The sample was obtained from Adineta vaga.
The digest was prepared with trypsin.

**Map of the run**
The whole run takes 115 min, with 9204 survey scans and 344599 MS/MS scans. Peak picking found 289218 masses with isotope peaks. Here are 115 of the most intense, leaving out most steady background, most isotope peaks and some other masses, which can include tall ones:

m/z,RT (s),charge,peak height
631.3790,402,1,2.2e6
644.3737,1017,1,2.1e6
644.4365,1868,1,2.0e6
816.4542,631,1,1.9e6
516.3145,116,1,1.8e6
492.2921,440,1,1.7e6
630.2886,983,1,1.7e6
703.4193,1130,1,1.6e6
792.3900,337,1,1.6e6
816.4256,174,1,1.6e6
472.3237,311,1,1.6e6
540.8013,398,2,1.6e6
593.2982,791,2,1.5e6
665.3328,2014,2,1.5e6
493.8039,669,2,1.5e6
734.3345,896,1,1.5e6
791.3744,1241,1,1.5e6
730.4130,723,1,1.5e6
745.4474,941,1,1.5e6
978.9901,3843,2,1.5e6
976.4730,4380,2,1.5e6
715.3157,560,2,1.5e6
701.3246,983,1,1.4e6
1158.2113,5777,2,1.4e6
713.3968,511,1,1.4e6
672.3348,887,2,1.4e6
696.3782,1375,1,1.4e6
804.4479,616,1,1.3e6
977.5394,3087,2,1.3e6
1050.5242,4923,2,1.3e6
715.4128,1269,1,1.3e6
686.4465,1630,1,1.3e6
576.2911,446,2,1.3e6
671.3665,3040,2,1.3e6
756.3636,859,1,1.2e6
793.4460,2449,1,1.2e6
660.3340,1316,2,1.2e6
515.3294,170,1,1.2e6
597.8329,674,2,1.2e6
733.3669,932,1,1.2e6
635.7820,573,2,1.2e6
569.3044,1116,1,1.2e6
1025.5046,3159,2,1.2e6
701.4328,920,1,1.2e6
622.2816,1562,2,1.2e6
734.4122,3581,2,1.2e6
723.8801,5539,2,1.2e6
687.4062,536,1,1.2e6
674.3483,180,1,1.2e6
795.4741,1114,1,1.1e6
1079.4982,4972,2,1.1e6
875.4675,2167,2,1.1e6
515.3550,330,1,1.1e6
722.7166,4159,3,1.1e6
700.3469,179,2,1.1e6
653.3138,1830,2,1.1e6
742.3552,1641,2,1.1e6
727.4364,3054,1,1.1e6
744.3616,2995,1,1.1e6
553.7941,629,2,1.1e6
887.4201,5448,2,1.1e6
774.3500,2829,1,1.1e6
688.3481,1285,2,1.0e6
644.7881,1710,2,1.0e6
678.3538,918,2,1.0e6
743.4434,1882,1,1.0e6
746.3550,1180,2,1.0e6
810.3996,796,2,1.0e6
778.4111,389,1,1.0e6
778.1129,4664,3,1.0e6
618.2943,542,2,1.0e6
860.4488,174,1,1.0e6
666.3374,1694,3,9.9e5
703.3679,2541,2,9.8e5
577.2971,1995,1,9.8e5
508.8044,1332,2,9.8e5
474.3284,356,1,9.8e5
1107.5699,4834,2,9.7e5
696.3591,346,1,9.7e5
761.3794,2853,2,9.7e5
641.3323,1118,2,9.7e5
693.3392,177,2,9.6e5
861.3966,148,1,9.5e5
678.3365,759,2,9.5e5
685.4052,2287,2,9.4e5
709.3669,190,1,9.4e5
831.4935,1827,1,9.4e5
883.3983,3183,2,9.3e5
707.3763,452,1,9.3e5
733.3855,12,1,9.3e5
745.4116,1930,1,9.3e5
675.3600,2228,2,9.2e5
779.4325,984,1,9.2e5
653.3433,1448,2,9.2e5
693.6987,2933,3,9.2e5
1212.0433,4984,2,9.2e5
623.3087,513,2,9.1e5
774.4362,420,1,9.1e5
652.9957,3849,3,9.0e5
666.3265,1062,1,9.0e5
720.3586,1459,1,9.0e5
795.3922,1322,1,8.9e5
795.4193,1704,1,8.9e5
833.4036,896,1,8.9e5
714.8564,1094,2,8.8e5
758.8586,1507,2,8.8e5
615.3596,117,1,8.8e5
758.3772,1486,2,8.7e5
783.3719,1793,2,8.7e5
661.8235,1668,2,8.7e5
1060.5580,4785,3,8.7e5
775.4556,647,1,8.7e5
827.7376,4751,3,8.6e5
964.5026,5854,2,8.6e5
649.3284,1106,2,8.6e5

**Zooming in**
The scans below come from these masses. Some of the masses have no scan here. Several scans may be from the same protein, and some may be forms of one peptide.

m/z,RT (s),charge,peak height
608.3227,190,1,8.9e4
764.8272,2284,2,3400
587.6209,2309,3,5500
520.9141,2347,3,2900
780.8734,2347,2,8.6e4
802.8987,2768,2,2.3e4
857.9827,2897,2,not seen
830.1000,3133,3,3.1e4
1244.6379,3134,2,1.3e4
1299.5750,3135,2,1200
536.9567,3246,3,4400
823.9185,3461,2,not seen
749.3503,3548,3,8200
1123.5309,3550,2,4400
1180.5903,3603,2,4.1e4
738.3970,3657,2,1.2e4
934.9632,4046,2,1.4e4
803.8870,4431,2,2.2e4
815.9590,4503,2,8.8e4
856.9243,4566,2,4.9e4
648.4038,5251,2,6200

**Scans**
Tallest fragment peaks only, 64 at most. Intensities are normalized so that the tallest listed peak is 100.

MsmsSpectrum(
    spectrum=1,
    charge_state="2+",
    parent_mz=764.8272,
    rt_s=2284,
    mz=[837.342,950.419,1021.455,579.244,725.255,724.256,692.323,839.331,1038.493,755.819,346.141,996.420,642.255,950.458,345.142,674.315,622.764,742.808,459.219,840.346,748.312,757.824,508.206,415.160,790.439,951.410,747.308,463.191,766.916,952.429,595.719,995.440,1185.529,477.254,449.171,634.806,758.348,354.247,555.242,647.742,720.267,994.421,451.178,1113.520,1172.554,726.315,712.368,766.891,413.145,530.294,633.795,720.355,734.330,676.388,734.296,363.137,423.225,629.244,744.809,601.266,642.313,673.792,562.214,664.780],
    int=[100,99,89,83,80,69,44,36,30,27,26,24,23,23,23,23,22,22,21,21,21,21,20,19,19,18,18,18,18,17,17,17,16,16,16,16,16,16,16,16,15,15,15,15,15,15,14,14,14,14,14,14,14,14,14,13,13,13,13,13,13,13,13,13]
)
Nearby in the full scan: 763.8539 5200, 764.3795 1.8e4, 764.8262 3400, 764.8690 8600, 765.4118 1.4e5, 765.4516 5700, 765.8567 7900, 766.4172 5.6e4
Peaks accounted for: 724.26 -> y5, 837.34 -> y6, 950.42 -> y7, 1021.46 -> y8, 345.14 -> b3, 508.21 -> b4, 579.24 -> b5, 692.32 -> b6, 562.21 -> b5-NH3, 674.32 -> b6-H2O, 755.82 -> parent-H2O(2+)
Potential peptides:
#1 SEQYAILDNC[+57.0215]C[+57.0215]R - weak
#2 SEQYALLDNC[+57.0215]C[+57.0215]R - weak
These differ only by I and L, which have the same mass.
Source protein: Vacuolar protein sorting-associated protein 52 homolog (XAT740_LOCUS7696, A0A813Z5R8, Adineta ricciae)

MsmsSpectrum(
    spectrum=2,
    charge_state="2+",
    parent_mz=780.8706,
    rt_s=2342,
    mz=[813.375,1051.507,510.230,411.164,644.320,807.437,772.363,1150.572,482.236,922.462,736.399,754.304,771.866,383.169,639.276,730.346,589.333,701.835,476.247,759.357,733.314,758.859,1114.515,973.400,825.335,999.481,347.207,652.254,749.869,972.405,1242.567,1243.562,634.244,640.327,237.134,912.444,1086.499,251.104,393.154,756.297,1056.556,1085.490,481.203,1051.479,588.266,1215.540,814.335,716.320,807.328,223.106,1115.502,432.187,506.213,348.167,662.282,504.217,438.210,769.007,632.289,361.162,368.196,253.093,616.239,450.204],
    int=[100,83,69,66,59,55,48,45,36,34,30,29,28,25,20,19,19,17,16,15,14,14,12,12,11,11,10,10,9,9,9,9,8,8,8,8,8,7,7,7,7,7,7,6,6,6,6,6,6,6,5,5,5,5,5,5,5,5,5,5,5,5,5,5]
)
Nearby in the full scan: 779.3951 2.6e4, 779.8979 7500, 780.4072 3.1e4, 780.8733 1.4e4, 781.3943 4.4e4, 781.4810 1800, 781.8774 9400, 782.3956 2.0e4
Peaks accounted for: 347.21 -> y3, 476.25 -> y4, 589.33 -> y5, 736.40 -> y6, 807.44 -> y7, 922.46 -> y8, 1051.51 -> y9, 1150.57 -> y10, 644.32 -> y11(2+), 701.84 -> y12(2+), 730.35 -> y13(2+), 411.16 -> b4, 510.23 -> b5, 639.28 -> b6, 754.30 -> b7, 825.34 -> b8, 972.41 -> b9, 1085.49 -> b10, 393.15 -> b4-H2O, 807.33 -> b8-H2O, 383.17 -> a4, 482.24 -> a5, 771.87 -> parent-H2O(2+), 772.36 -> parent-NH3(2+), 237.13 -> int HV, 253.09 -> int DH, 481.20 -> int DHVE, 1086.50 -> b10+i
Potential peptides:
#1 TGDHVEDAFIETAR - very strong
Source protein: Ras-related protein Rab-14 (EDS130_LOCUS315, A0A814XFH3, Adineta ricciae)

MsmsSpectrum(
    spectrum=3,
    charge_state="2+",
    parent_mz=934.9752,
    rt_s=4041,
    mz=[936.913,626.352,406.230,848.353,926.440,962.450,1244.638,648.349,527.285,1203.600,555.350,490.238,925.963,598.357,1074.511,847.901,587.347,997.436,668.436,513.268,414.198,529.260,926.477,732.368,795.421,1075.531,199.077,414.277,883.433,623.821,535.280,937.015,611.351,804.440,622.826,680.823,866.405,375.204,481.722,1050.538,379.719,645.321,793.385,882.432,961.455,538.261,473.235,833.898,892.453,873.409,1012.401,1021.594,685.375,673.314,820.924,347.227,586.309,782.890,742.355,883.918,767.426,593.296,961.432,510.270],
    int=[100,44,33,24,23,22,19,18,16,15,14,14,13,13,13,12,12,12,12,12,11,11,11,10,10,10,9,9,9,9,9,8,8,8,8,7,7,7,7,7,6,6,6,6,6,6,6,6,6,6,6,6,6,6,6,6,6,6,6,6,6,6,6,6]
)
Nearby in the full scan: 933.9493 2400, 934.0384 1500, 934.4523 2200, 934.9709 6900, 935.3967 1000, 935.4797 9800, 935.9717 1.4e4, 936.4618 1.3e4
Peaks accounted for: 406.23 -> y4, 535.28 -> y5, 648.35 -> y6, 795.42 -> y7, 1021.59 -> y9, 490.24 -> b4, 848.35 -> b7, 961.43 -> b8, 1074.51 -> b9, 732.37 -> b12(2+), 782.89 -> b13(2+), 847.90 -> y15-H2O(2+), 529.26 -> b9-NH3(2+), 1203.60 -> b10-H2O, 925.96 -> parent-H2O(2+), 926.48 -> parent-NH3(2+)
Potential peptides:
#1 RFADENDLLFLETSAK - very strong
Source protein: Ras-related protein Rab-14 (EDS130_LOCUS315, A0A814XFH3, Adineta ricciae)

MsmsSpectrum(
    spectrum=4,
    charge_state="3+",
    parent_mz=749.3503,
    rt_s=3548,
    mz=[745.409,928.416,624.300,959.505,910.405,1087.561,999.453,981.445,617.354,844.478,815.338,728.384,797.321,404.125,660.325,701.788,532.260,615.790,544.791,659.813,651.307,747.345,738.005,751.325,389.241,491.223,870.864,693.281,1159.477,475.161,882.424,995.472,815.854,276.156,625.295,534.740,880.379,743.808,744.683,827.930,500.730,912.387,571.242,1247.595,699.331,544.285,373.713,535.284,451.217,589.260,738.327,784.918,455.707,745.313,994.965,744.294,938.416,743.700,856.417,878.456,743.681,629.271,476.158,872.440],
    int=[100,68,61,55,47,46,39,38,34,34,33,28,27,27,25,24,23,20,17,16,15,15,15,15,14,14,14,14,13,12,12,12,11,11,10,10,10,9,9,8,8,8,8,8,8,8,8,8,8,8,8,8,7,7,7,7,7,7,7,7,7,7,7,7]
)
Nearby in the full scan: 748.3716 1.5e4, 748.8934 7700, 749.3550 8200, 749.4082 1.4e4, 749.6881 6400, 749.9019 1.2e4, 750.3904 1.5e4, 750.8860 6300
Peaks accounted for: 276.16 -> y2, 389.24 -> y3, 617.35 -> y5, 745.41 -> y6, 844.48 -> y7, 959.51 -> y8, 1087.56 -> y9, 544.29 -> y9(2+), 1247.60 -> y10, 624.30 -> y10(2+), 659.81 -> y11(2+), 994.97 -> y17(2+), 629.27 -> b5, 744.29 -> b6, 815.34 -> b7, 928.42 -> b8, 999.45 -> b9, 1159.48 -> b10, 701.79 -> b12(2+), 751.33 -> b13(2+), 728.38 -> y6-NH3, 535.28 -> y9-H2O(2+), 615.79 -> y10-NH3(2+), 651.31 -> y11-NH3(2+), 797.32 -> b7-H2O, 910.41 -> b8-H2O, 455.71 -> b8-H2O(2+), 981.45 -> b9-H2O, 491.22 -> b9-H2O(2+), 571.24 -> b10-H2O(2+), 693.28 -> b12-NH3(2+), 870.86 -> b15-H2O(2+), 743.68 -> parent-NH3(3+), 404.13 -> int C[+57.0215]QD, 475.16 -> int AC[+57.0215]QD, 995.47 -> y17(2+)+i
Potential peptides:
#1 EQSFHDAIAC[+57.0215]QDVQEVLEK - very strong
Source protein: Vacuolar protein sorting-associated protein 52 homolog (XAT740_LOCUS7696, A0A813Z5R8, Adineta ricciae)

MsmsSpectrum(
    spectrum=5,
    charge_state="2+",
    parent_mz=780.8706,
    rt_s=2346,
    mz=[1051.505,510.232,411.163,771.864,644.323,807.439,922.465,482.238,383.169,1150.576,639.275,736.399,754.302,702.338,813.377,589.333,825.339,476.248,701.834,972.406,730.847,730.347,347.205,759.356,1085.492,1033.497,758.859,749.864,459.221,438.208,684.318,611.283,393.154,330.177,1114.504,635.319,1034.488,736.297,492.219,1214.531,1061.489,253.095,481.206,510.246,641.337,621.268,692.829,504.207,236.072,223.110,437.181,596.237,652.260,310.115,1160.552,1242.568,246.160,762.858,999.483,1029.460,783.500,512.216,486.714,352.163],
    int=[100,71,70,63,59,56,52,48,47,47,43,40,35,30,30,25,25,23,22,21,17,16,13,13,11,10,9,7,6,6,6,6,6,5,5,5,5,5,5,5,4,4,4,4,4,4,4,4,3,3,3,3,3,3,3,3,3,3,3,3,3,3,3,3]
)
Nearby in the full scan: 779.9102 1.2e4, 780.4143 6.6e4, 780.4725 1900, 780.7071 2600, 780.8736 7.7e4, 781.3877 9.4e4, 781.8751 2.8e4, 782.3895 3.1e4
The same precursor as scan 2 and at about the same time. Recurring here: scan 2's y6, y7, y8, y9, y10, y11(2+), y12(2+) and y13(2+).
Peaks accounted for: 246.16 -> y2, 347.21 -> y3, 476.25 -> y4, 589.33 -> y5, 736.40 -> y6, 807.44 -> y7, 922.47 -> y8, 1051.51 -> y9, 1150.58 -> y10, 644.32 -> y11(2+), 701.83 -> y12(2+), 730.35 -> y13(2+), 411.16 -> b4, 510.23 -> b5, 639.28 -> b6, 754.30 -> b7, 825.34 -> b8, 972.41 -> b9, 1085.49 -> b10, 1214.53 -> b11, 330.18 -> y3-NH3, 459.22 -> y4-NH3, 1033.50 -> y9-H2O, 1034.49 -> y9-NH3, 635.32 -> y11-H2O(2+), 692.83 -> y12-H2O(2+), 393.15 -> b4-H2O, 492.22 -> b5-H2O, 621.27 -> b6-H2O, 736.30 -> b7-H2O, 383.17 -> a4, 482.24 -> a5, 611.28 -> a6, 771.86 -> parent-H2O(2+), 253.10 -> int DH, 310.12 -> int GDH, 352.16 -> int DHV, 481.21 -> int DHVE, 702.34 -> y12(2+)+i, 730.85 -> y13(2+)+i
Potential peptides:
#1 TGDHVEDAFIETAR - very strong
Source protein: Ras-related protein Rab-14 (EDS130_LOCUS315, A0A814XFH3, Adineta ricciae)

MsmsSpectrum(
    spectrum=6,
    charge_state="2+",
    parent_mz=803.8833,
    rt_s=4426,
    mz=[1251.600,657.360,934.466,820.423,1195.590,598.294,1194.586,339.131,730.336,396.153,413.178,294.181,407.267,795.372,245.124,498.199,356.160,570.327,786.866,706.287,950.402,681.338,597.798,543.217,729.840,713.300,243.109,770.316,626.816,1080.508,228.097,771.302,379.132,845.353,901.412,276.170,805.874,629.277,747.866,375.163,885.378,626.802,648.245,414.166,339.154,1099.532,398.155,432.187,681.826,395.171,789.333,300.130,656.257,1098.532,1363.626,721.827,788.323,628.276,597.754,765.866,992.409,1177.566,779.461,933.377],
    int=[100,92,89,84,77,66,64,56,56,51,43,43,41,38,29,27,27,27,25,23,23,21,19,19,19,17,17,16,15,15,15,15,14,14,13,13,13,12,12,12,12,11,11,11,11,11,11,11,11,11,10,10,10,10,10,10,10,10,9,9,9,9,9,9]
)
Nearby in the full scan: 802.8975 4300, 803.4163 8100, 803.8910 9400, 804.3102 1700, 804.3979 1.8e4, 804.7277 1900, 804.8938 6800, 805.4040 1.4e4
Peaks accounted for: 294.18 -> y2, 407.27 -> y3, 570.33 -> y4, 657.36 -> y5, 820.42 -> y6, 934.47 -> y7, 1194.59 -> y9, 597.80 -> y9(2+), 1251.60 -> y10, 228.10 -> b2, 356.16 -> b3, 413.18 -> b4, 950.40 -> b8, 276.17 -> y2-H2O, 1080.51 -> y8-NH3, 1177.57 -> y9-NH3, 681.34 -> y11-H2O(2+), 681.83 -> y11-NH3(2+), 339.13 -> b3-NH3, 395.17 -> b4-H2O, 396.15 -> b4-NH3, 656.26 -> b6-NH3, 770.32 -> b7-NH3, 933.38 -> b8-NH3, 795.37 -> parent-NH3(2+), 243.11 -> int NQ, 300.13 -> int NQG, 414.17 -> int YSY, 432.19 -> int GPYN, 788.32 -> int PYNYSY, 1195.59 -> y9+i
Potential peptides:
#1 [+42.0106]-ANQGPYNYSYIFK - very strong
Source protein: Ras-related protein Rab-14 (EDS130_LOCUS315, A0A814XFH3, Adineta ricciae)

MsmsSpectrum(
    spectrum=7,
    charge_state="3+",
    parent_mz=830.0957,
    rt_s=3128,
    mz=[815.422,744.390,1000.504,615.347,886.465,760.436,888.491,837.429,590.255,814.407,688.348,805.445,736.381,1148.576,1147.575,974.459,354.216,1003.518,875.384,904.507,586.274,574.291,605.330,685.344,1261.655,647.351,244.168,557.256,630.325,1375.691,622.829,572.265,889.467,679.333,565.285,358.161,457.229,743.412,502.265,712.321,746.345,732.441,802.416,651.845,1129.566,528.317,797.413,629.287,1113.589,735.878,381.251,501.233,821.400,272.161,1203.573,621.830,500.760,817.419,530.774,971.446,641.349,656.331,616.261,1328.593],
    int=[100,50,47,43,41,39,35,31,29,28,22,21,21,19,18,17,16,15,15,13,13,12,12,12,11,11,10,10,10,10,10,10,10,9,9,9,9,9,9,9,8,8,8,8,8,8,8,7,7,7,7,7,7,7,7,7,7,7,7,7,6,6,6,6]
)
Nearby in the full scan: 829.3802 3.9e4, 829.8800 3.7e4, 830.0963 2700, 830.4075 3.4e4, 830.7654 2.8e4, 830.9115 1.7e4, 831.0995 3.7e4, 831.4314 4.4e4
Peaks accounted for: 244.17 -> y2, 528.32 -> y5, 615.35 -> y6, 744.39 -> y7, 815.42 -> y8, 886.47 -> y9, 1000.50 -> y10, 500.76 -> y10(2+), 1113.59 -> y11, 647.35 -> b5, 760.44 -> b6, 888.49 -> b7, 1003.52 -> b8, 502.27 -> b8(2+), 530.77 -> b9(2+), 1147.58 -> b10, 574.29 -> b10(2+), 1375.69 -> b12, 688.35 -> b12(2+), 837.43 -> b15(2+), 354.22 -> y3-H2O, 797.41 -> y8-H2O, 630.33 -> b5-NH3, 743.41 -> b6-NH3, 1129.57 -> b10-H2O, 565.29 -> b10-H2O(2+), 621.83 -> b11-H2O(2+), 735.88 -> b13-H2O(2+), 736.38 -> b13-NH3(2+), 732.44 -> a6, 1148.58 -> b10+i
Potential peptides:
#1 KIYQNIQDGSLDLNAAESGVQPK - very strong
Source protein: Ras-related protein Rab-14 (EDS130_LOCUS315, A0A814XFH3, Adineta ricciae)

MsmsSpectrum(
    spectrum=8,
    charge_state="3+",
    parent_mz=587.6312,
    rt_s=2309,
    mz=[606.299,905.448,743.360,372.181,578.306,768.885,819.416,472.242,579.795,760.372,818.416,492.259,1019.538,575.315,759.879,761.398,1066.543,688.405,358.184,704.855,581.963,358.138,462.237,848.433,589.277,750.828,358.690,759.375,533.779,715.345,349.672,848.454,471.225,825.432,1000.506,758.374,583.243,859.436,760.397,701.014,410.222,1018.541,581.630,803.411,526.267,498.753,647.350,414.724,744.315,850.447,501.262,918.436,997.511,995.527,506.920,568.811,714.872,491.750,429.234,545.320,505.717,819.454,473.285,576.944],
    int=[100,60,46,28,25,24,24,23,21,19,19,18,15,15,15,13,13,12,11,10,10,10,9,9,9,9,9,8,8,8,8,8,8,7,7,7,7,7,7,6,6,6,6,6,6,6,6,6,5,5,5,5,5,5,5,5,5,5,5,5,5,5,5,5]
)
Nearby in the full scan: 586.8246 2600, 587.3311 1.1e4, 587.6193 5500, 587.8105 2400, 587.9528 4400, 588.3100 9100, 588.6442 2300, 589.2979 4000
Peaks accounted for: 462.24 -> y4, 575.32 -> y5, 761.40 -> y6, 818.42 -> y7, 905.45 -> y8, 1018.54 -> y9, 578.31 -> y10(2+), 492.26 -> b4, 606.30 -> b5, 743.36 -> b6, 372.18 -> b6(2+), 472.24 -> b8(2+), 1000.51 -> b9, 758.37 -> b13(2+), 501.26 -> y9-NH3(2+), 589.28 -> b5-NH3, 491.75 -> b9-H2O(2+), 581.63 -> parent-H2O(3+), 581.96 -> parent-NH3(3+)
Potential peptides:
#1 RATYNHLSGWLTDAR - very strong
Source protein: Ras-related protein Rab-14 (EDS130_LOCUS315, A0A814XFH3, Adineta ricciae)

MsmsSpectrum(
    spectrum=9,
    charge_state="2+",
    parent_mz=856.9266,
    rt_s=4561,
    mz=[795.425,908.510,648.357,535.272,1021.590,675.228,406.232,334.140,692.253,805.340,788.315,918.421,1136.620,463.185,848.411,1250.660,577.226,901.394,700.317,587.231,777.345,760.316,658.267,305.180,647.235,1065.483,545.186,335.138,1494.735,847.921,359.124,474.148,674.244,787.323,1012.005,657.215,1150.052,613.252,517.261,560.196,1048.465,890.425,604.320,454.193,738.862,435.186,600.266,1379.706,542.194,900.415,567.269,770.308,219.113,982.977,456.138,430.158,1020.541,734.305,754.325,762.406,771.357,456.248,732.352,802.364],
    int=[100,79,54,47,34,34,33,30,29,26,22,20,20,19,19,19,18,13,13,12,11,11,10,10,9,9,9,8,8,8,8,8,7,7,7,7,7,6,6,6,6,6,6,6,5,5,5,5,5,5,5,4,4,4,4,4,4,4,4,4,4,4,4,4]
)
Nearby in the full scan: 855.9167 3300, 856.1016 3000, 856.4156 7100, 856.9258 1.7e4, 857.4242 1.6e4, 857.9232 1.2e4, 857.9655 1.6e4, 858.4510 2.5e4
Relative to scan 3, the neutral mass is about 156.10 Da lighter. Shared peaks include scan 3's y4, y5, y6, y7 and y9. Shifted by that mass: scan 3's b4 to 334.14 (b3 here), b7 to 692.25 (b6 here), b8 to 805.34 (b7 here), b9 to 918.42 (b8 here).
Peaks accounted for: 305.18 -> y3, 406.23 -> y4, 535.27 -> y5, 648.36 -> y6, 795.43 -> y7, 908.51 -> y8, 1021.59 -> y9, 1136.62 -> y10, 1250.66 -> y11, 1379.71 -> y12, 1494.74 -> y13, 219.11 -> b2, 334.14 -> b3, 463.19 -> b4, 577.23 -> b5, 692.25 -> b6, 805.34 -> b7, 918.42 -> b8, 1065.48 -> b9, 517.26 -> y5-H2O, 738.86 -> y13-H2O(2+), 560.20 -> b5-NH3, 674.24 -> b6-H2O, 675.23 -> b6-NH3, 787.32 -> b7-H2O, 788.32 -> b7-NH3, 900.42 -> b8-H2O, 901.39 -> b8-NH3, 1048.47 -> b9-NH3, 435.19 -> a4, 777.35 -> a7, 890.43 -> a8, 847.92 -> parent-H2O(2+), 848.41 -> parent-NH3(2+), 430.16 -> int ADEN, 456.25 -> int NDLL, 474.15 -> int DEND
Potential peptides:
#1 FADENDLLFLETSAK - very strong
Source protein: Ras-related protein Rab-14 (EDS130_LOCUS315, A0A814XFH3, Adineta ricciae)

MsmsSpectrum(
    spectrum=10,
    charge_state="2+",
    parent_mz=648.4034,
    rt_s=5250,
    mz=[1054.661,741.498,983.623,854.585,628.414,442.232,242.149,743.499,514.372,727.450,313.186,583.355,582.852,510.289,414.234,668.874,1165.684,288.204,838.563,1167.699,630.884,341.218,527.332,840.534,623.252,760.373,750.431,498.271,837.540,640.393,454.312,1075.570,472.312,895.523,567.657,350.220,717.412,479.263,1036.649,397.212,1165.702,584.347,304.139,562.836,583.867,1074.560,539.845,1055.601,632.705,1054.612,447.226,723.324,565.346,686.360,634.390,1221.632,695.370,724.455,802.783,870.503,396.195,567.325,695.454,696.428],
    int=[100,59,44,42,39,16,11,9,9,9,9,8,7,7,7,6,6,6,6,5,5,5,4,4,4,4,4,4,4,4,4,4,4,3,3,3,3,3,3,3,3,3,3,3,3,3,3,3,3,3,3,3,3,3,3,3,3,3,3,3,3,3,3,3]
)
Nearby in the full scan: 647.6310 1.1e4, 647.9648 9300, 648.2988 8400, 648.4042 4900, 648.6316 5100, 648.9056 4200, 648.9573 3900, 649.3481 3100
Peaks accounted for: 288.20 -> y2, 514.37 -> y4, 628.41 -> y5, 741.50 -> y6, 854.59 -> y7, 983.62 -> y8, 1054.66 -> y9, 242.15 -> b2, 313.19 -> b3, 442.23 -> b4, 895.52 -> b8, 1036.65 -> y9-H2O, 1165.70 -> y10-NH3, 582.85 -> y10-H2O(2+), 583.36 -> y10-NH3(2+), 414.23 -> a4, 341.22 -> int ILN
Potential peptides:
#1 LQAEILNLILR - very strong
Source protein: Vacuolar protein sorting-associated protein 52 homolog (XAT740_LOCUS7696, A0A813Z5R8, Adineta ricciae)
Further peaks fit a co-eluting peptide: EKAPAIIFIDELDAIGTK (3+), giving 717.41 -> y7, 870.50 -> b8, 1074.56 -> y10, 1221.63 -> y11

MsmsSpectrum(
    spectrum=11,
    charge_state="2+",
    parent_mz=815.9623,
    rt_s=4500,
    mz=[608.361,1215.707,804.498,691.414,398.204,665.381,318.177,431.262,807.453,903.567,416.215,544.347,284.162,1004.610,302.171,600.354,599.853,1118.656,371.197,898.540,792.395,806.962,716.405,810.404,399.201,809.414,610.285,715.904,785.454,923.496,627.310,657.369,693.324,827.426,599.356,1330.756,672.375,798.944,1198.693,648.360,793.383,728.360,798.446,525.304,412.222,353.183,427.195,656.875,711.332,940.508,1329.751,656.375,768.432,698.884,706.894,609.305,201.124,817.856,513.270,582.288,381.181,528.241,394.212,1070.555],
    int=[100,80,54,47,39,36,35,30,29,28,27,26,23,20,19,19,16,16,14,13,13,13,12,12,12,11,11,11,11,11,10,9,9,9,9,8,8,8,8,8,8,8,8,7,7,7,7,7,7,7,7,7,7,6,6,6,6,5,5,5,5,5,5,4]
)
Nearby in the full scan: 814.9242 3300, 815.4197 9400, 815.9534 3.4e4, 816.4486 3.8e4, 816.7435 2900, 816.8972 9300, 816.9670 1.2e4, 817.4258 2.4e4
Peaks accounted for: 318.18 -> y3, 431.26 -> y4, 544.35 -> y5, 691.41 -> y6, 804.50 -> y7, 903.57 -> y8, 1004.61 -> y9, 1118.66 -> y10, 1215.71 -> y11, 608.36 -> y11(2+), 1329.75 -> y12, 665.38 -> y12(2+), 715.90 -> y13(2+), 201.12 -> b2, 302.17 -> b3, 416.22 -> b4, 513.27 -> b5, 627.31 -> b6, 728.36 -> b7, 827.43 -> b8, 940.51 -> b9, 1198.69 -> y11-NH3, 599.36 -> y11-H2O(2+), 656.38 -> y12-H2O(2+), 706.89 -> y13-H2O(2+), 284.16 -> b3-H2O, 398.20 -> b4-H2O, 609.31 -> b6-H2O, 610.29 -> b6-NH3, 711.33 -> b7-NH3, 809.41 -> b8-H2O, 810.40 -> b8-NH3, 1070.56 -> b10-NH3, 806.96 -> parent-H2O(2+), 807.45 -> parent-NH3(2+), 412.22 -> int PNTV, 427.20 -> int TNPN, 525.30 -> int PNTVI, 672.38 -> int PNTVIF, 656.88 -> y12-H2O(2+)+i, 716.41 -> y13(2+)+i, 1330.76 -> y12+i
Potential peptides:
#1 SLTNPNTVIFLIGNK - very strong
Source protein: Ras-related protein Rab-14 (EDS130_LOCUS315, A0A814XFH3, Adineta ricciae)

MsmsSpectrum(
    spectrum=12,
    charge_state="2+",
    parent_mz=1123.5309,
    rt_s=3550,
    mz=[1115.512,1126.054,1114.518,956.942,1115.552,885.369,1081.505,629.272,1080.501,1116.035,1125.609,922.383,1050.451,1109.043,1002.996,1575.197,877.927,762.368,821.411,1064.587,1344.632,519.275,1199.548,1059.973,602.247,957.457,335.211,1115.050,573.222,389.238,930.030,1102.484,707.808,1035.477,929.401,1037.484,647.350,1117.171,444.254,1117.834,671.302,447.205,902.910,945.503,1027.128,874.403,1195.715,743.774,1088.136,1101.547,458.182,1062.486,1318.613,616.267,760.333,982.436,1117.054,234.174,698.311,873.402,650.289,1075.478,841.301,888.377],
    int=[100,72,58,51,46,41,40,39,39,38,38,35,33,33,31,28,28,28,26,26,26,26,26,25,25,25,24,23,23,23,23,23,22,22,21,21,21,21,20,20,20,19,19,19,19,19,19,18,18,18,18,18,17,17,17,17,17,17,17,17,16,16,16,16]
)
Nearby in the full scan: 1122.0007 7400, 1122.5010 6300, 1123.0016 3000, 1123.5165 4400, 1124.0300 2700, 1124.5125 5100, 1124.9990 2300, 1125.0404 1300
Peaks accounted for: 389.24 -> y3, 1318.61 -> y11, 877.93 -> y15(2+), 629.27 -> b5, 929.40 -> b16(2+), 1050.45 -> b18(2+), 982.44 -> b9-NH3, 1114.52 -> parent-H2O(2+)
Potential peptides:
#1 EQSFHDAIAC[+57.0215]QDVQEVLEK - weak
#2 SGRSGGNSGKAGSSSFFSAGGGGGGR - very weak
Different peptides fit this precursor.
Source protein: Vacuolar protein sorting-associated protein 52 homolog (XAT740_LOCUS7696, A0A813Z5R8, Adineta ricciae), if the peptide is right

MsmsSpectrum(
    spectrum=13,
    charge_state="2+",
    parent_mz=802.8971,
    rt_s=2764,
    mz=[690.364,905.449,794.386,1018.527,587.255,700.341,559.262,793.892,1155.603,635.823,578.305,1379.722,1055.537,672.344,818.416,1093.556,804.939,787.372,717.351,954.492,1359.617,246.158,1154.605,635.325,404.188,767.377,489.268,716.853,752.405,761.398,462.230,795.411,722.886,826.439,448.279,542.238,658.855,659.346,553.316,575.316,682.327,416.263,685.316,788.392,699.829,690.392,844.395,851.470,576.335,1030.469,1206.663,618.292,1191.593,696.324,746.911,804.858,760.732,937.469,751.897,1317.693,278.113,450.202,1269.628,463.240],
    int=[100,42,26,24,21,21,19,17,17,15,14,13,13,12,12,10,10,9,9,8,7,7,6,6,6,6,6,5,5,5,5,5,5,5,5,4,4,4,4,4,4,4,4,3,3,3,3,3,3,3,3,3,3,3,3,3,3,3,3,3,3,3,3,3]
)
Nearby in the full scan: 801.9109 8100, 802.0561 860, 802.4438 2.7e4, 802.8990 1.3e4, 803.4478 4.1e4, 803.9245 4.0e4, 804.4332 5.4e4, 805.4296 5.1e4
Against scan 8, the neutral mass is about 156.09 Da lighter. The peaks in common include that scan's y4, y5, y6, y7, y8, y9 and y10(2+). Shifted by that mass: that scan's b5 to 450.20 (b4 here), b6 to 587.26 (b5 here), b9 to 844.40 (b8 here).
Peaks accounted for: 246.16 -> y2, 462.23 -> y4, 575.32 -> y5, 761.40 -> y6, 818.42 -> y7, 905.45 -> y8, 1018.53 -> y9, 1155.60 -> y10, 578.31 -> y10(2+), 1269.63 -> y11, 635.33 -> y11(2+), 716.85 -> y12(2+), 767.38 -> y13(2+), 450.20 -> b4, 587.26 -> b5, 700.34 -> b6, 787.37 -> b7, 844.40 -> b8, 1030.47 -> b9, 1359.62 -> b12, 682.33 -> b6-H2O, 559.26 -> a5, 672.34 -> a6, 793.89 -> parent-H2O(2+), 794.39 -> parent-NH3(2+), 278.11 -> int YN, 717.35 -> y12(2+)+i
Potential peptides:
#1 ATYNHLSGWLTDAR - very strong
Source protein: Ras-related protein Rab-14 (EDS130_LOCUS315, A0A814XFH3, Adineta ricciae)

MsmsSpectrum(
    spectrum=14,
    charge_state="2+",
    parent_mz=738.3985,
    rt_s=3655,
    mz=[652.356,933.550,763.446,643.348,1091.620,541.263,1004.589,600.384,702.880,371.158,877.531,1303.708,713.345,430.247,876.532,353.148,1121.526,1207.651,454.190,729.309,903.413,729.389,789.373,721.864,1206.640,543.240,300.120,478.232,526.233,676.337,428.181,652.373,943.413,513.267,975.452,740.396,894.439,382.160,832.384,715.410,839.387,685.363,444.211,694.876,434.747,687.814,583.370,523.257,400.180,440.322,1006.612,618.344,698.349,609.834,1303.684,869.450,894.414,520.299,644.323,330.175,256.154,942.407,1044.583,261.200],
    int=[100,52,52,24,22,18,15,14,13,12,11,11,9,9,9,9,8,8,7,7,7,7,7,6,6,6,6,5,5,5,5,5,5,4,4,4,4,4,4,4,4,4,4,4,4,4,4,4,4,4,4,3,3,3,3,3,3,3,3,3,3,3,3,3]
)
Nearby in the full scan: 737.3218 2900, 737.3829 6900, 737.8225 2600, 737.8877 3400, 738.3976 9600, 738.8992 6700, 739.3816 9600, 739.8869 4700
Peaks accounted for: 763.45 -> y7, 876.53 -> y8, 933.55 -> y9, 1004.59 -> y10, 702.88 -> y14(2+), 543.24 -> b6, 713.35 -> b8, 430.25 -> y8-NH3(2+), 454.19 -> b5-H2O, 685.36 -> a8, 729.39 -> parent-H2O(2+)
Potential peptides:
#1 AAAEEAGIGFIEAVK - weak
Source protein: SGNH hydrolase-type esterase domain-containing protein (EDS130_LOCUS8014, A0A815NBI4, Adineta ricciae), if the peptide is right

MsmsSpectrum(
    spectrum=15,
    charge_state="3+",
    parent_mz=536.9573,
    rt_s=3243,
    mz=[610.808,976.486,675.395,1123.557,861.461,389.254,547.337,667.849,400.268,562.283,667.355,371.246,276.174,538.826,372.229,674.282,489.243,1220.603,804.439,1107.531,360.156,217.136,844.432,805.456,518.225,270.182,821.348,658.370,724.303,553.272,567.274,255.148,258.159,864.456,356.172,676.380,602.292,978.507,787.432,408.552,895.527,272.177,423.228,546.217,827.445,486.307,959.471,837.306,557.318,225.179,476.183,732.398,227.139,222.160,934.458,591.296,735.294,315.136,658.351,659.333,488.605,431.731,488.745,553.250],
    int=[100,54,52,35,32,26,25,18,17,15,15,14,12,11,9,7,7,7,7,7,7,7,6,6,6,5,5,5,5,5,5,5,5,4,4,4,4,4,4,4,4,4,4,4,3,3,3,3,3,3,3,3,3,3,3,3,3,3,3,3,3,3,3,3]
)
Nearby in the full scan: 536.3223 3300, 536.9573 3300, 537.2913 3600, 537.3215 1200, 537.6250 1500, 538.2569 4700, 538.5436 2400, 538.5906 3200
Peaks accounted for: 400.27 -> y3, 547.34 -> y4, 675.40 -> y5, 804.44 -> y6, 861.46 -> y7, 976.49 -> y8, 488.75 -> y8(2+), 1123.56 -> y9, 562.28 -> y9(2+), 1220.60 -> y10, 610.81 -> y10(2+), 667.36 -> y11(2+), 276.17 -> b2, 389.25 -> b3, 486.31 -> b4, 934.46 -> b8, 255.15 -> y2-NH3, 658.37 -> y5-NH3, 844.43 -> y7-NH3, 959.47 -> y8-NH3, 553.27 -> y9-H2O(2+), 602.29 -> y10-NH3(2+), 658.35 -> y11-H2O(2+), 258.16 -> b2-H2O, 371.25 -> b3-H2O, 372.23 -> b3-NH3, 360.16 -> int PFD, 546.22 -> int PFDGE, 674.28 -> int PFDGEQ
Potential peptides:
#1 FKLPFDGEQFKPR - very strong
Source protein: a variant or close relative of Vacuolar protein sorting-associated protein 52 homolog (XAT740_LOCUS7696, A0A813Z5R8, Adineta ricciae)

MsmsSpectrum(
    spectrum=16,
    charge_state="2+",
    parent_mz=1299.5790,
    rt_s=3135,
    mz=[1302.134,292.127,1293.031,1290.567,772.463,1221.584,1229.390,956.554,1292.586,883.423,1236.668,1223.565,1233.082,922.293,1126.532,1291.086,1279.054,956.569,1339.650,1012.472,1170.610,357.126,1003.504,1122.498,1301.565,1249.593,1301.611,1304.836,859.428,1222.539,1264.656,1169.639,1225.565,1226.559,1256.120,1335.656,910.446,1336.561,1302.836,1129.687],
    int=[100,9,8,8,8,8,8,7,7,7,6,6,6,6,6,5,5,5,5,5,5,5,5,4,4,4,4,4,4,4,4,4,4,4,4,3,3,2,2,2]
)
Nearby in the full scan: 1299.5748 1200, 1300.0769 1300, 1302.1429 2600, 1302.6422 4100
Peaks accounted for: no assignments
Potential peptides: unknown

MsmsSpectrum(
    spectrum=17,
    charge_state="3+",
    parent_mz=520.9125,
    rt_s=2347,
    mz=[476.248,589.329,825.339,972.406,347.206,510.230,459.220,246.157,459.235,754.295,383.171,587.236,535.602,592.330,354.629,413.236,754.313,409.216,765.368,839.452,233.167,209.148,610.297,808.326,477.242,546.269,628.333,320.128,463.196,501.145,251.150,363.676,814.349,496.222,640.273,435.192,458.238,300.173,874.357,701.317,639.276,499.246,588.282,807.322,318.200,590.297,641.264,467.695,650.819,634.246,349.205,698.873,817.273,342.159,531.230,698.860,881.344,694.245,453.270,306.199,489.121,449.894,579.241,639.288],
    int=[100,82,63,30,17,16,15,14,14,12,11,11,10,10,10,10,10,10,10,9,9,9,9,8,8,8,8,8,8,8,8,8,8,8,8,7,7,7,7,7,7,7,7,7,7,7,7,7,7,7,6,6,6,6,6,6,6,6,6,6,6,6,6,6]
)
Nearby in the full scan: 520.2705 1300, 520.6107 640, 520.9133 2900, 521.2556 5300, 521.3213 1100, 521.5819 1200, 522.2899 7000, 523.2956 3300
The same neutral mass as scan 2, at another charge and at about the same time. Shared peaks include that scan's b5, b6, b7, b8, b9, y3, y4 and y5.
Peaks accounted for: 246.16 -> y2, 347.21 -> y3, 476.25 -> y4, 589.33 -> y5, 510.23 -> b5, 639.28 -> b6, 754.30 -> b7, 825.34 -> b8, 972.41 -> b9, 458.24 -> y4-H2O, 459.22 -> y4-NH3, 807.32 -> b8-H2O
Potential peptides:
#1 TGDHVEDAFIETAR - very strong
Source protein: Ras-related protein Rab-14 (EDS130_LOCUS315, A0A814XFH3, Adineta ricciae)

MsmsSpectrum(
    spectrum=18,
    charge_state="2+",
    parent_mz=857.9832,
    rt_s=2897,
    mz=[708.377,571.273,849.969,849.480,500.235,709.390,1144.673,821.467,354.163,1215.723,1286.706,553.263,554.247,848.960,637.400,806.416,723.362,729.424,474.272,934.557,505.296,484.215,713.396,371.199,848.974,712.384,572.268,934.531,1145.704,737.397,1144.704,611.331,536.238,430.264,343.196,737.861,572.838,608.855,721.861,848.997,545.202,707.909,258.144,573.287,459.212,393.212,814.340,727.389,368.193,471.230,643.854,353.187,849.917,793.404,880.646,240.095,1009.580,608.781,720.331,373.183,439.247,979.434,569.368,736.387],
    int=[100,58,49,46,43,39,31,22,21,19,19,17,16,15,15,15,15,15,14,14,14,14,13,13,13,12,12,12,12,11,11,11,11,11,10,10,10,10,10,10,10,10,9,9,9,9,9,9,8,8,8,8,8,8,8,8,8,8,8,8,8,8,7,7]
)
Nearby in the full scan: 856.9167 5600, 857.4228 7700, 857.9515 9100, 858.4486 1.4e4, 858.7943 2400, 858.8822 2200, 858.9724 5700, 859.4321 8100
Peaks accounted for: 474.27 -> y4, 611.33 -> y5, 708.38 -> y6, 821.47 -> y7, 934.56 -> y8, 1144.67 -> y10, 572.84 -> y10(2+), 1215.72 -> y11, 729.42 -> y13(2+), 371.20 -> b3, 500.24 -> b4, 571.27 -> b5, 258.14 -> y2-NH3, 240.10 -> b2-H2O, 353.19 -> b3-H2O, 354.16 -> b3-NH3, 553.26 -> b5-H2O, 554.25 -> b5-NH3, 712.38 -> b13-NH3(2+), 343.20 -> a3, 848.97 -> parent-H2O(2+), 849.48 -> parent-NH3(2+)
Potential peptides:
#1 QELEAPIIIPHAQQK - very strong
Source protein: Vacuolar protein sorting-associated protein 52 homolog (XAT740_LOCUS7696, A0A813Z5R8, Adineta ricciae)

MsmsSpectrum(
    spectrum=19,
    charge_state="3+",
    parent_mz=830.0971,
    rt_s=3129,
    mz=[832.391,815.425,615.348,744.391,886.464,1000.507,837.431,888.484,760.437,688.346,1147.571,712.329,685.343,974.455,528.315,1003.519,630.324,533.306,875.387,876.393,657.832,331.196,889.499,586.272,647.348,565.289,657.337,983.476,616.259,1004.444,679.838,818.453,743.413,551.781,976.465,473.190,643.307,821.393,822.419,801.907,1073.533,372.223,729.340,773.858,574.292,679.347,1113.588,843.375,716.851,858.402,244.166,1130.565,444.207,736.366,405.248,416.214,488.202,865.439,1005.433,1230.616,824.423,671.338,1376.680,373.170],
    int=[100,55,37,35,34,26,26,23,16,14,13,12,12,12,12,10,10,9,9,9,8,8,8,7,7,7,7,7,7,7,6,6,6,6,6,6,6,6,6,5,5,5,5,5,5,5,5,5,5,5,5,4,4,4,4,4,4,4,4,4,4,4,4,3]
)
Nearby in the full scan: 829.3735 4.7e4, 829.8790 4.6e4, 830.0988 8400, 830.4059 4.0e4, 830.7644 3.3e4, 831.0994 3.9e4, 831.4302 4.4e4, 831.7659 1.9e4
The same precursor as scan 7 and at about the same time. Recurring here: scan 7's y2, y5, y6, y7, y8, y9, y10 and y11.
Peaks accounted for: 244.17 -> y2, 372.22 -> y3, 528.32 -> y5, 615.35 -> y6, 744.39 -> y7, 815.43 -> y8, 886.46 -> y9, 1000.51 -> y10, 1113.59 -> y11, 405.25 -> b3, 533.31 -> b4, 647.35 -> b5, 760.44 -> b6, 888.48 -> b7, 1003.52 -> b8, 1147.57 -> b10, 574.29 -> b10(2+), 688.35 -> b12(2+), 801.91 -> b14(2+), 837.43 -> b15(2+), 983.48 -> y10-NH3, 630.32 -> b5-NH3, 743.41 -> b6-NH3, 565.29 -> b10-H2O(2+), 679.35 -> b12-H2O(2+), 679.84 -> b12-NH3(2+), 736.37 -> b13-NH3(2+), 824.42 -> parent-NH3(3+), 373.17 -> int DGSL
Potential peptides:
#1 KIYQNIQDGSLDLNAAESGVQPK - very strong
Source protein: Ras-related protein Rab-14 (EDS130_LOCUS315, A0A814XFH3, Adineta ricciae)

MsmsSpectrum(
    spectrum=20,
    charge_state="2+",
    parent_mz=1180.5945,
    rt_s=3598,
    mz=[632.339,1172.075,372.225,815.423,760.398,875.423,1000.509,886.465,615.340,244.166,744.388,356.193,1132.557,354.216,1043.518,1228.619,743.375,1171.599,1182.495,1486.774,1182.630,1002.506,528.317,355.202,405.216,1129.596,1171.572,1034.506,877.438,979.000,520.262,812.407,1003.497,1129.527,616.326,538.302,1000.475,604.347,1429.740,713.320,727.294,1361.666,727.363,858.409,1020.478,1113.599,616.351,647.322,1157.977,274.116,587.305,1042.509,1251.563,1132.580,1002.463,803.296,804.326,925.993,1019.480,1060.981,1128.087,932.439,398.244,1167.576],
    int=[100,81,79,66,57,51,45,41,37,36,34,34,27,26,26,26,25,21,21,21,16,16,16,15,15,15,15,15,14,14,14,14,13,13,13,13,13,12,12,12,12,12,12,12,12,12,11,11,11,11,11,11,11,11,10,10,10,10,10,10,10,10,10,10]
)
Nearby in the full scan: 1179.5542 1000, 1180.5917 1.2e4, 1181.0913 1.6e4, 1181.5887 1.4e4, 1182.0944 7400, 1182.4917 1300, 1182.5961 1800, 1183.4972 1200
Compared with scan 7, the neutral mass is about 128.09 Da lighter. Shared peaks include scan 7's y2, y5, y6, y7, y8, y9, y10 and y11. Moved by the same mass: that scan's b6 to 632.34 (b5 here), b7 to 760.40 (b6 here), b8 to 875.42 (b7 here), b10 to 1019.48 (b9 here).
Peaks accounted for: 244.17 -> y2, 372.23 -> y3, 528.32 -> y5, 615.34 -> y6, 744.39 -> y7, 815.42 -> y8, 886.47 -> y9, 1000.51 -> y10, 1113.60 -> y11, 1228.62 -> y12, 743.38 -> y15(2+), 1042.51 -> y20(2+), 405.22 -> b3, 632.34 -> b5, 760.40 -> b6, 875.42 -> b7, 932.44 -> b8, 1019.48 -> b9, 1132.56 -> b10, 354.22 -> y3-H2O, 355.20 -> y3-NH3, 727.36 -> y7-NH3, 858.41 -> b7-NH3, 1002.46 -> b9-NH3, 604.35 -> a5, 1171.57 -> parent-H2O(2+), 1172.08 -> parent-NH3(2+), 356.19 -> int QNI, 1020.48 -> b9+i
Potential peptides:
#1 IYQNIQDGSLDLNAAESGVQPK - very strong
Source protein: Ras-related protein Rab-14 (EDS130_LOCUS315, A0A814XFH3, Adineta ricciae)

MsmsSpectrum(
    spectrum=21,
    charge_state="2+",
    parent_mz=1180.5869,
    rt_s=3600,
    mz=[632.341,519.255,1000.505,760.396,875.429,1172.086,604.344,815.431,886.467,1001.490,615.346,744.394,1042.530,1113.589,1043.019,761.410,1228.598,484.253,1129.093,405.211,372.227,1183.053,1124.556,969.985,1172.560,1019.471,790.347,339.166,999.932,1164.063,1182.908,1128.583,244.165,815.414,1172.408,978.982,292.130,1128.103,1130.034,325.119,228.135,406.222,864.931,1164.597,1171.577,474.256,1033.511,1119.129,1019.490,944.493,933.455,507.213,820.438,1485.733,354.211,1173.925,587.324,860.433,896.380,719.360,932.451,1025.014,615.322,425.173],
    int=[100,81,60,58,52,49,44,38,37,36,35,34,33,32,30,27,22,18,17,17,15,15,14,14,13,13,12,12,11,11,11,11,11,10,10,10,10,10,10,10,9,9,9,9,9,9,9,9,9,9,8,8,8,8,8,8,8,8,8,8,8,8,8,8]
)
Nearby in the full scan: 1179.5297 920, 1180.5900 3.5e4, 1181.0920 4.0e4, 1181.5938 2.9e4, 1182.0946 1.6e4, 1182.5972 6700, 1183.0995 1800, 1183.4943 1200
The same precursor as scan 20 and at about the same time. The peaks in common include scan 20's y6, y7, y8, y9, y10, y11, y12 and y20(2+).
Peaks accounted for: 244.17 -> y2, 372.23 -> y3, 615.35 -> y6, 744.39 -> y7, 815.43 -> y8, 886.47 -> y9, 1000.51 -> y10, 1113.59 -> y11, 1228.60 -> y12, 1485.73 -> y15, 864.93 -> y17(2+), 1042.53 -> y20(2+), 405.21 -> b3, 519.26 -> b4, 632.34 -> b5, 760.40 -> b6, 875.43 -> b7, 932.45 -> b8, 1019.47 -> b9, 354.21 -> y3-H2O, 969.99 -> y19-NH3(2+), 1033.51 -> y20-H2O(2+), 615.32 -> b5-NH3, 604.34 -> a5, 1171.58 -> parent-H2O(2+), 1172.09 -> parent-NH3(2+), 228.14 -> int NI, 292.13 -> int YQ, 484.25 -> int QNIQ, 933.46 -> b8+i
Potential peptides:
#1 IYQNIQDGSLDLNAAESGVQPK - very strong
Source protein: Ras-related protein Rab-14 (EDS130_LOCUS315, A0A814XFH3, Adineta ricciae)

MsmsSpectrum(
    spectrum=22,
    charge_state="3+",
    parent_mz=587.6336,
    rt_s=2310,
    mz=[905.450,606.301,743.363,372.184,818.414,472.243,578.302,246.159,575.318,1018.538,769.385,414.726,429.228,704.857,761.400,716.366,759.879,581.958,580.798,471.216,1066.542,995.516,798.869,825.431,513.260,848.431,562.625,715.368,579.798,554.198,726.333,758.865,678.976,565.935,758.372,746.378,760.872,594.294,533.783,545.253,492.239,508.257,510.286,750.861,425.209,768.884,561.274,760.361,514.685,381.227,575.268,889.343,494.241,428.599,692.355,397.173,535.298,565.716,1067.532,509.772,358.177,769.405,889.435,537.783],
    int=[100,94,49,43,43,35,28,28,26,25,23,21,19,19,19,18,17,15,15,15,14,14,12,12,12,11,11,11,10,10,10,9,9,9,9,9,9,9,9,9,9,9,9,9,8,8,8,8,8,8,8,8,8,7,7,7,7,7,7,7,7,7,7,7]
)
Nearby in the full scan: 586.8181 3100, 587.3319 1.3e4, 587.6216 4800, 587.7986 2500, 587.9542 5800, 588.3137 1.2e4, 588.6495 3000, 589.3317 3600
The same precursor as scan 8 and at about the same time. Shared peaks include that scan's b8(2+), b13(2+), y5, y6, y7, y8, y9 and y10(2+).
Peaks accounted for: 246.16 -> y2, 575.32 -> y5, 761.40 -> y6, 818.41 -> y7, 905.45 -> y8, 1018.54 -> y9, 509.77 -> y9(2+), 578.30 -> y10(2+), 606.30 -> b5, 743.36 -> b6, 372.18 -> b6(2+), 472.24 -> b8(2+), 758.37 -> b13(2+), 758.87 -> y13-NH3(2+), 726.33 -> b6-NH3, 492.24 -> b9-NH3(2+), 692.36 -> b12-NH3(2+), 715.37 -> a6, 581.96 -> parent-NH3(3+)
Potential peptides:
#1 RATYNHLSGWLTDAR - very strong
Source protein: Ras-related protein Rab-14 (EDS130_LOCUS315, A0A814XFH3, Adineta ricciae)

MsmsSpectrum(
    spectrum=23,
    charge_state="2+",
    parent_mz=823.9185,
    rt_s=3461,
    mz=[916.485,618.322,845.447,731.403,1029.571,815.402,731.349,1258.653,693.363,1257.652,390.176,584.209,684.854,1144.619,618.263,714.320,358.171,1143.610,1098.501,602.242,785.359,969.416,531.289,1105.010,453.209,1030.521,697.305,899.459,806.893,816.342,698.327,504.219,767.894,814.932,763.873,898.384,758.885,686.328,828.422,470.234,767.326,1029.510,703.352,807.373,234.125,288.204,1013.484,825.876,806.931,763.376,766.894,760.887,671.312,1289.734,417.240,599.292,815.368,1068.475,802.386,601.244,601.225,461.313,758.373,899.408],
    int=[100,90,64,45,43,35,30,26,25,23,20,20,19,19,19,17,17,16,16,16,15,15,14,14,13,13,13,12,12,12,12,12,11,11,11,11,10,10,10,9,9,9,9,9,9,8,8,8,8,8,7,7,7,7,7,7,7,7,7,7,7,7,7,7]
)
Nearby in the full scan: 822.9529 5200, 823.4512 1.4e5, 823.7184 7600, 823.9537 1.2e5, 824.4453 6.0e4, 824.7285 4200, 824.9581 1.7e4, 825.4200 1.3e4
Peaks accounted for: 288.20 -> y2, 417.24 -> y3, 531.29 -> y4, 618.32 -> y5, 731.40 -> y6, 845.45 -> y7, 916.49 -> y8, 1029.57 -> y9, 1143.61 -> y10, 1257.65 -> y11, 693.36 -> y12(2+), 766.89 -> y13(2+), 390.18 -> b3, 504.22 -> b4, 618.26 -> b5, 731.35 -> b6, 802.39 -> b7, 1029.51 -> b9, 828.42 -> y7-NH3, 899.46 -> y8-NH3, 684.85 -> y12-NH3(2+), 758.37 -> y13-NH3(2+), 601.24 -> b5-NH3, 714.32 -> b6-NH3, 785.36 -> b7-NH3, 899.41 -> b8-NH3, 234.13 -> a2, 703.35 -> a6, 815.40 -> parent-NH3(2+), 470.23 -> int QNNL, 1144.62 -> y10+i, 1258.65 -> y11+i
Potential peptides:
#1 NFQNNLANISNEIR - very strong
Source protein: Vacuolar protein sorting-associated protein 52 homolog (XAT740_LOCUS7696, A0A813Z5R8, Adineta ricciae)

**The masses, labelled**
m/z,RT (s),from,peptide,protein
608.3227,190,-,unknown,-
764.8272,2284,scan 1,SEQYAILDNC[+57.0215]C[+57.0215]R (I or L uncertain),Vacuolar protein sorting-associated protein 52 homolog (A0A813Z5R8)
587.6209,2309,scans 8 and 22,RATYNHLSGWLTDAR,Ras-related protein Rab-14 (A0A814XFH3)
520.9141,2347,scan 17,TGDHVEDAFIETAR,Ras-related protein Rab-14 (A0A814XFH3)
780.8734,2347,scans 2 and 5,TGDHVEDAFIETAR,Ras-related protein Rab-14 (A0A814XFH3)
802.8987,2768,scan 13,ATYNHLSGWLTDAR,Ras-related protein Rab-14 (A0A814XFH3)
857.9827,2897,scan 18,QELEAPIIIPHAQQK,Vacuolar protein sorting-associated protein 52 homolog (A0A813Z5R8)
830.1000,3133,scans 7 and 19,KIYQNIQDGSLDLNAAESGVQPK,Ras-related protein Rab-14 (A0A814XFH3)
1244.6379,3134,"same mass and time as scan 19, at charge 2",KIYQNIQDGSLDLNAAESGVQPK,Ras-related protein Rab-14 (A0A814XFH3)
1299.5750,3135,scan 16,unknown,-
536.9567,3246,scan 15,FKLPFDGEQFKPR,a variant or close relative of Vacuolar protein sorting-associated protein 52 homolog (A0A813Z5R8)
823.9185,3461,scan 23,NFQNNLANISNEIR,Vacuolar protein sorting-associated protein 52 homolog (A0A813Z5R8)
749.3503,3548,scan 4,EQSFHDAIAC[+57.0215]QDVQEVLEK,Vacuolar protein sorting-associated protein 52 homolog (A0A813Z5R8)
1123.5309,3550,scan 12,EQSFHDAIAC[+57.0215]QDVQEVLEK (only a guess),"Vacuolar protein sorting-associated protein 52 homolog (A0A813Z5R8), if the peptide is right"
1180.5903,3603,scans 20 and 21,IYQNIQDGSLDLNAAESGVQPK,Ras-related protein Rab-14 (A0A814XFH3)
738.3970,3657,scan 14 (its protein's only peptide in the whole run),AAAEEAGIGFIEAVK (uncertain),"SGNH hydrolase-type esterase domain-containing protein (A0A815NBI4), if the peptide is right (rests on one peptide)"
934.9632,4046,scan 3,RFADENDLLFLETSAK,Ras-related protein Rab-14 (A0A814XFH3)
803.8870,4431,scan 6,[+42.0106]-ANQGPYNYSYIFK,Ras-related protein Rab-14 (A0A814XFH3)
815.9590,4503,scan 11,SLTNPNTVIFLIGNK,Ras-related protein Rab-14 (A0A814XFH3)
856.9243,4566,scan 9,FADENDLLFLETSAK,Ras-related protein Rab-14 (A0A814XFH3)
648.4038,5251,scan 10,LQAEILNLILR,Vacuolar protein sorting-associated protein 52 homolog (A0A813Z5R8)

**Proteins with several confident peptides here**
- Scans 1, 4, 10, 15, 18 and 23: 6 peptides of Vacuolar protein sorting-associated protein 52 homolog (XAT740_LOCUS7696, A0A813Z5R8, Adineta ricciae) or of its close relatives. Scan 12 may belong here too.
- Scans 2, 3, 5, 6, 7, 8, 9, 11, 13, 17, 19, 20, 21 and 22: 9 peptides of Ras-related protein Rab-14 (EDS130_LOCUS315, A0A814XFH3, Adineta ricciae). These scans cover residues 2-14, 97-126 and 142-194 of its 221 residues.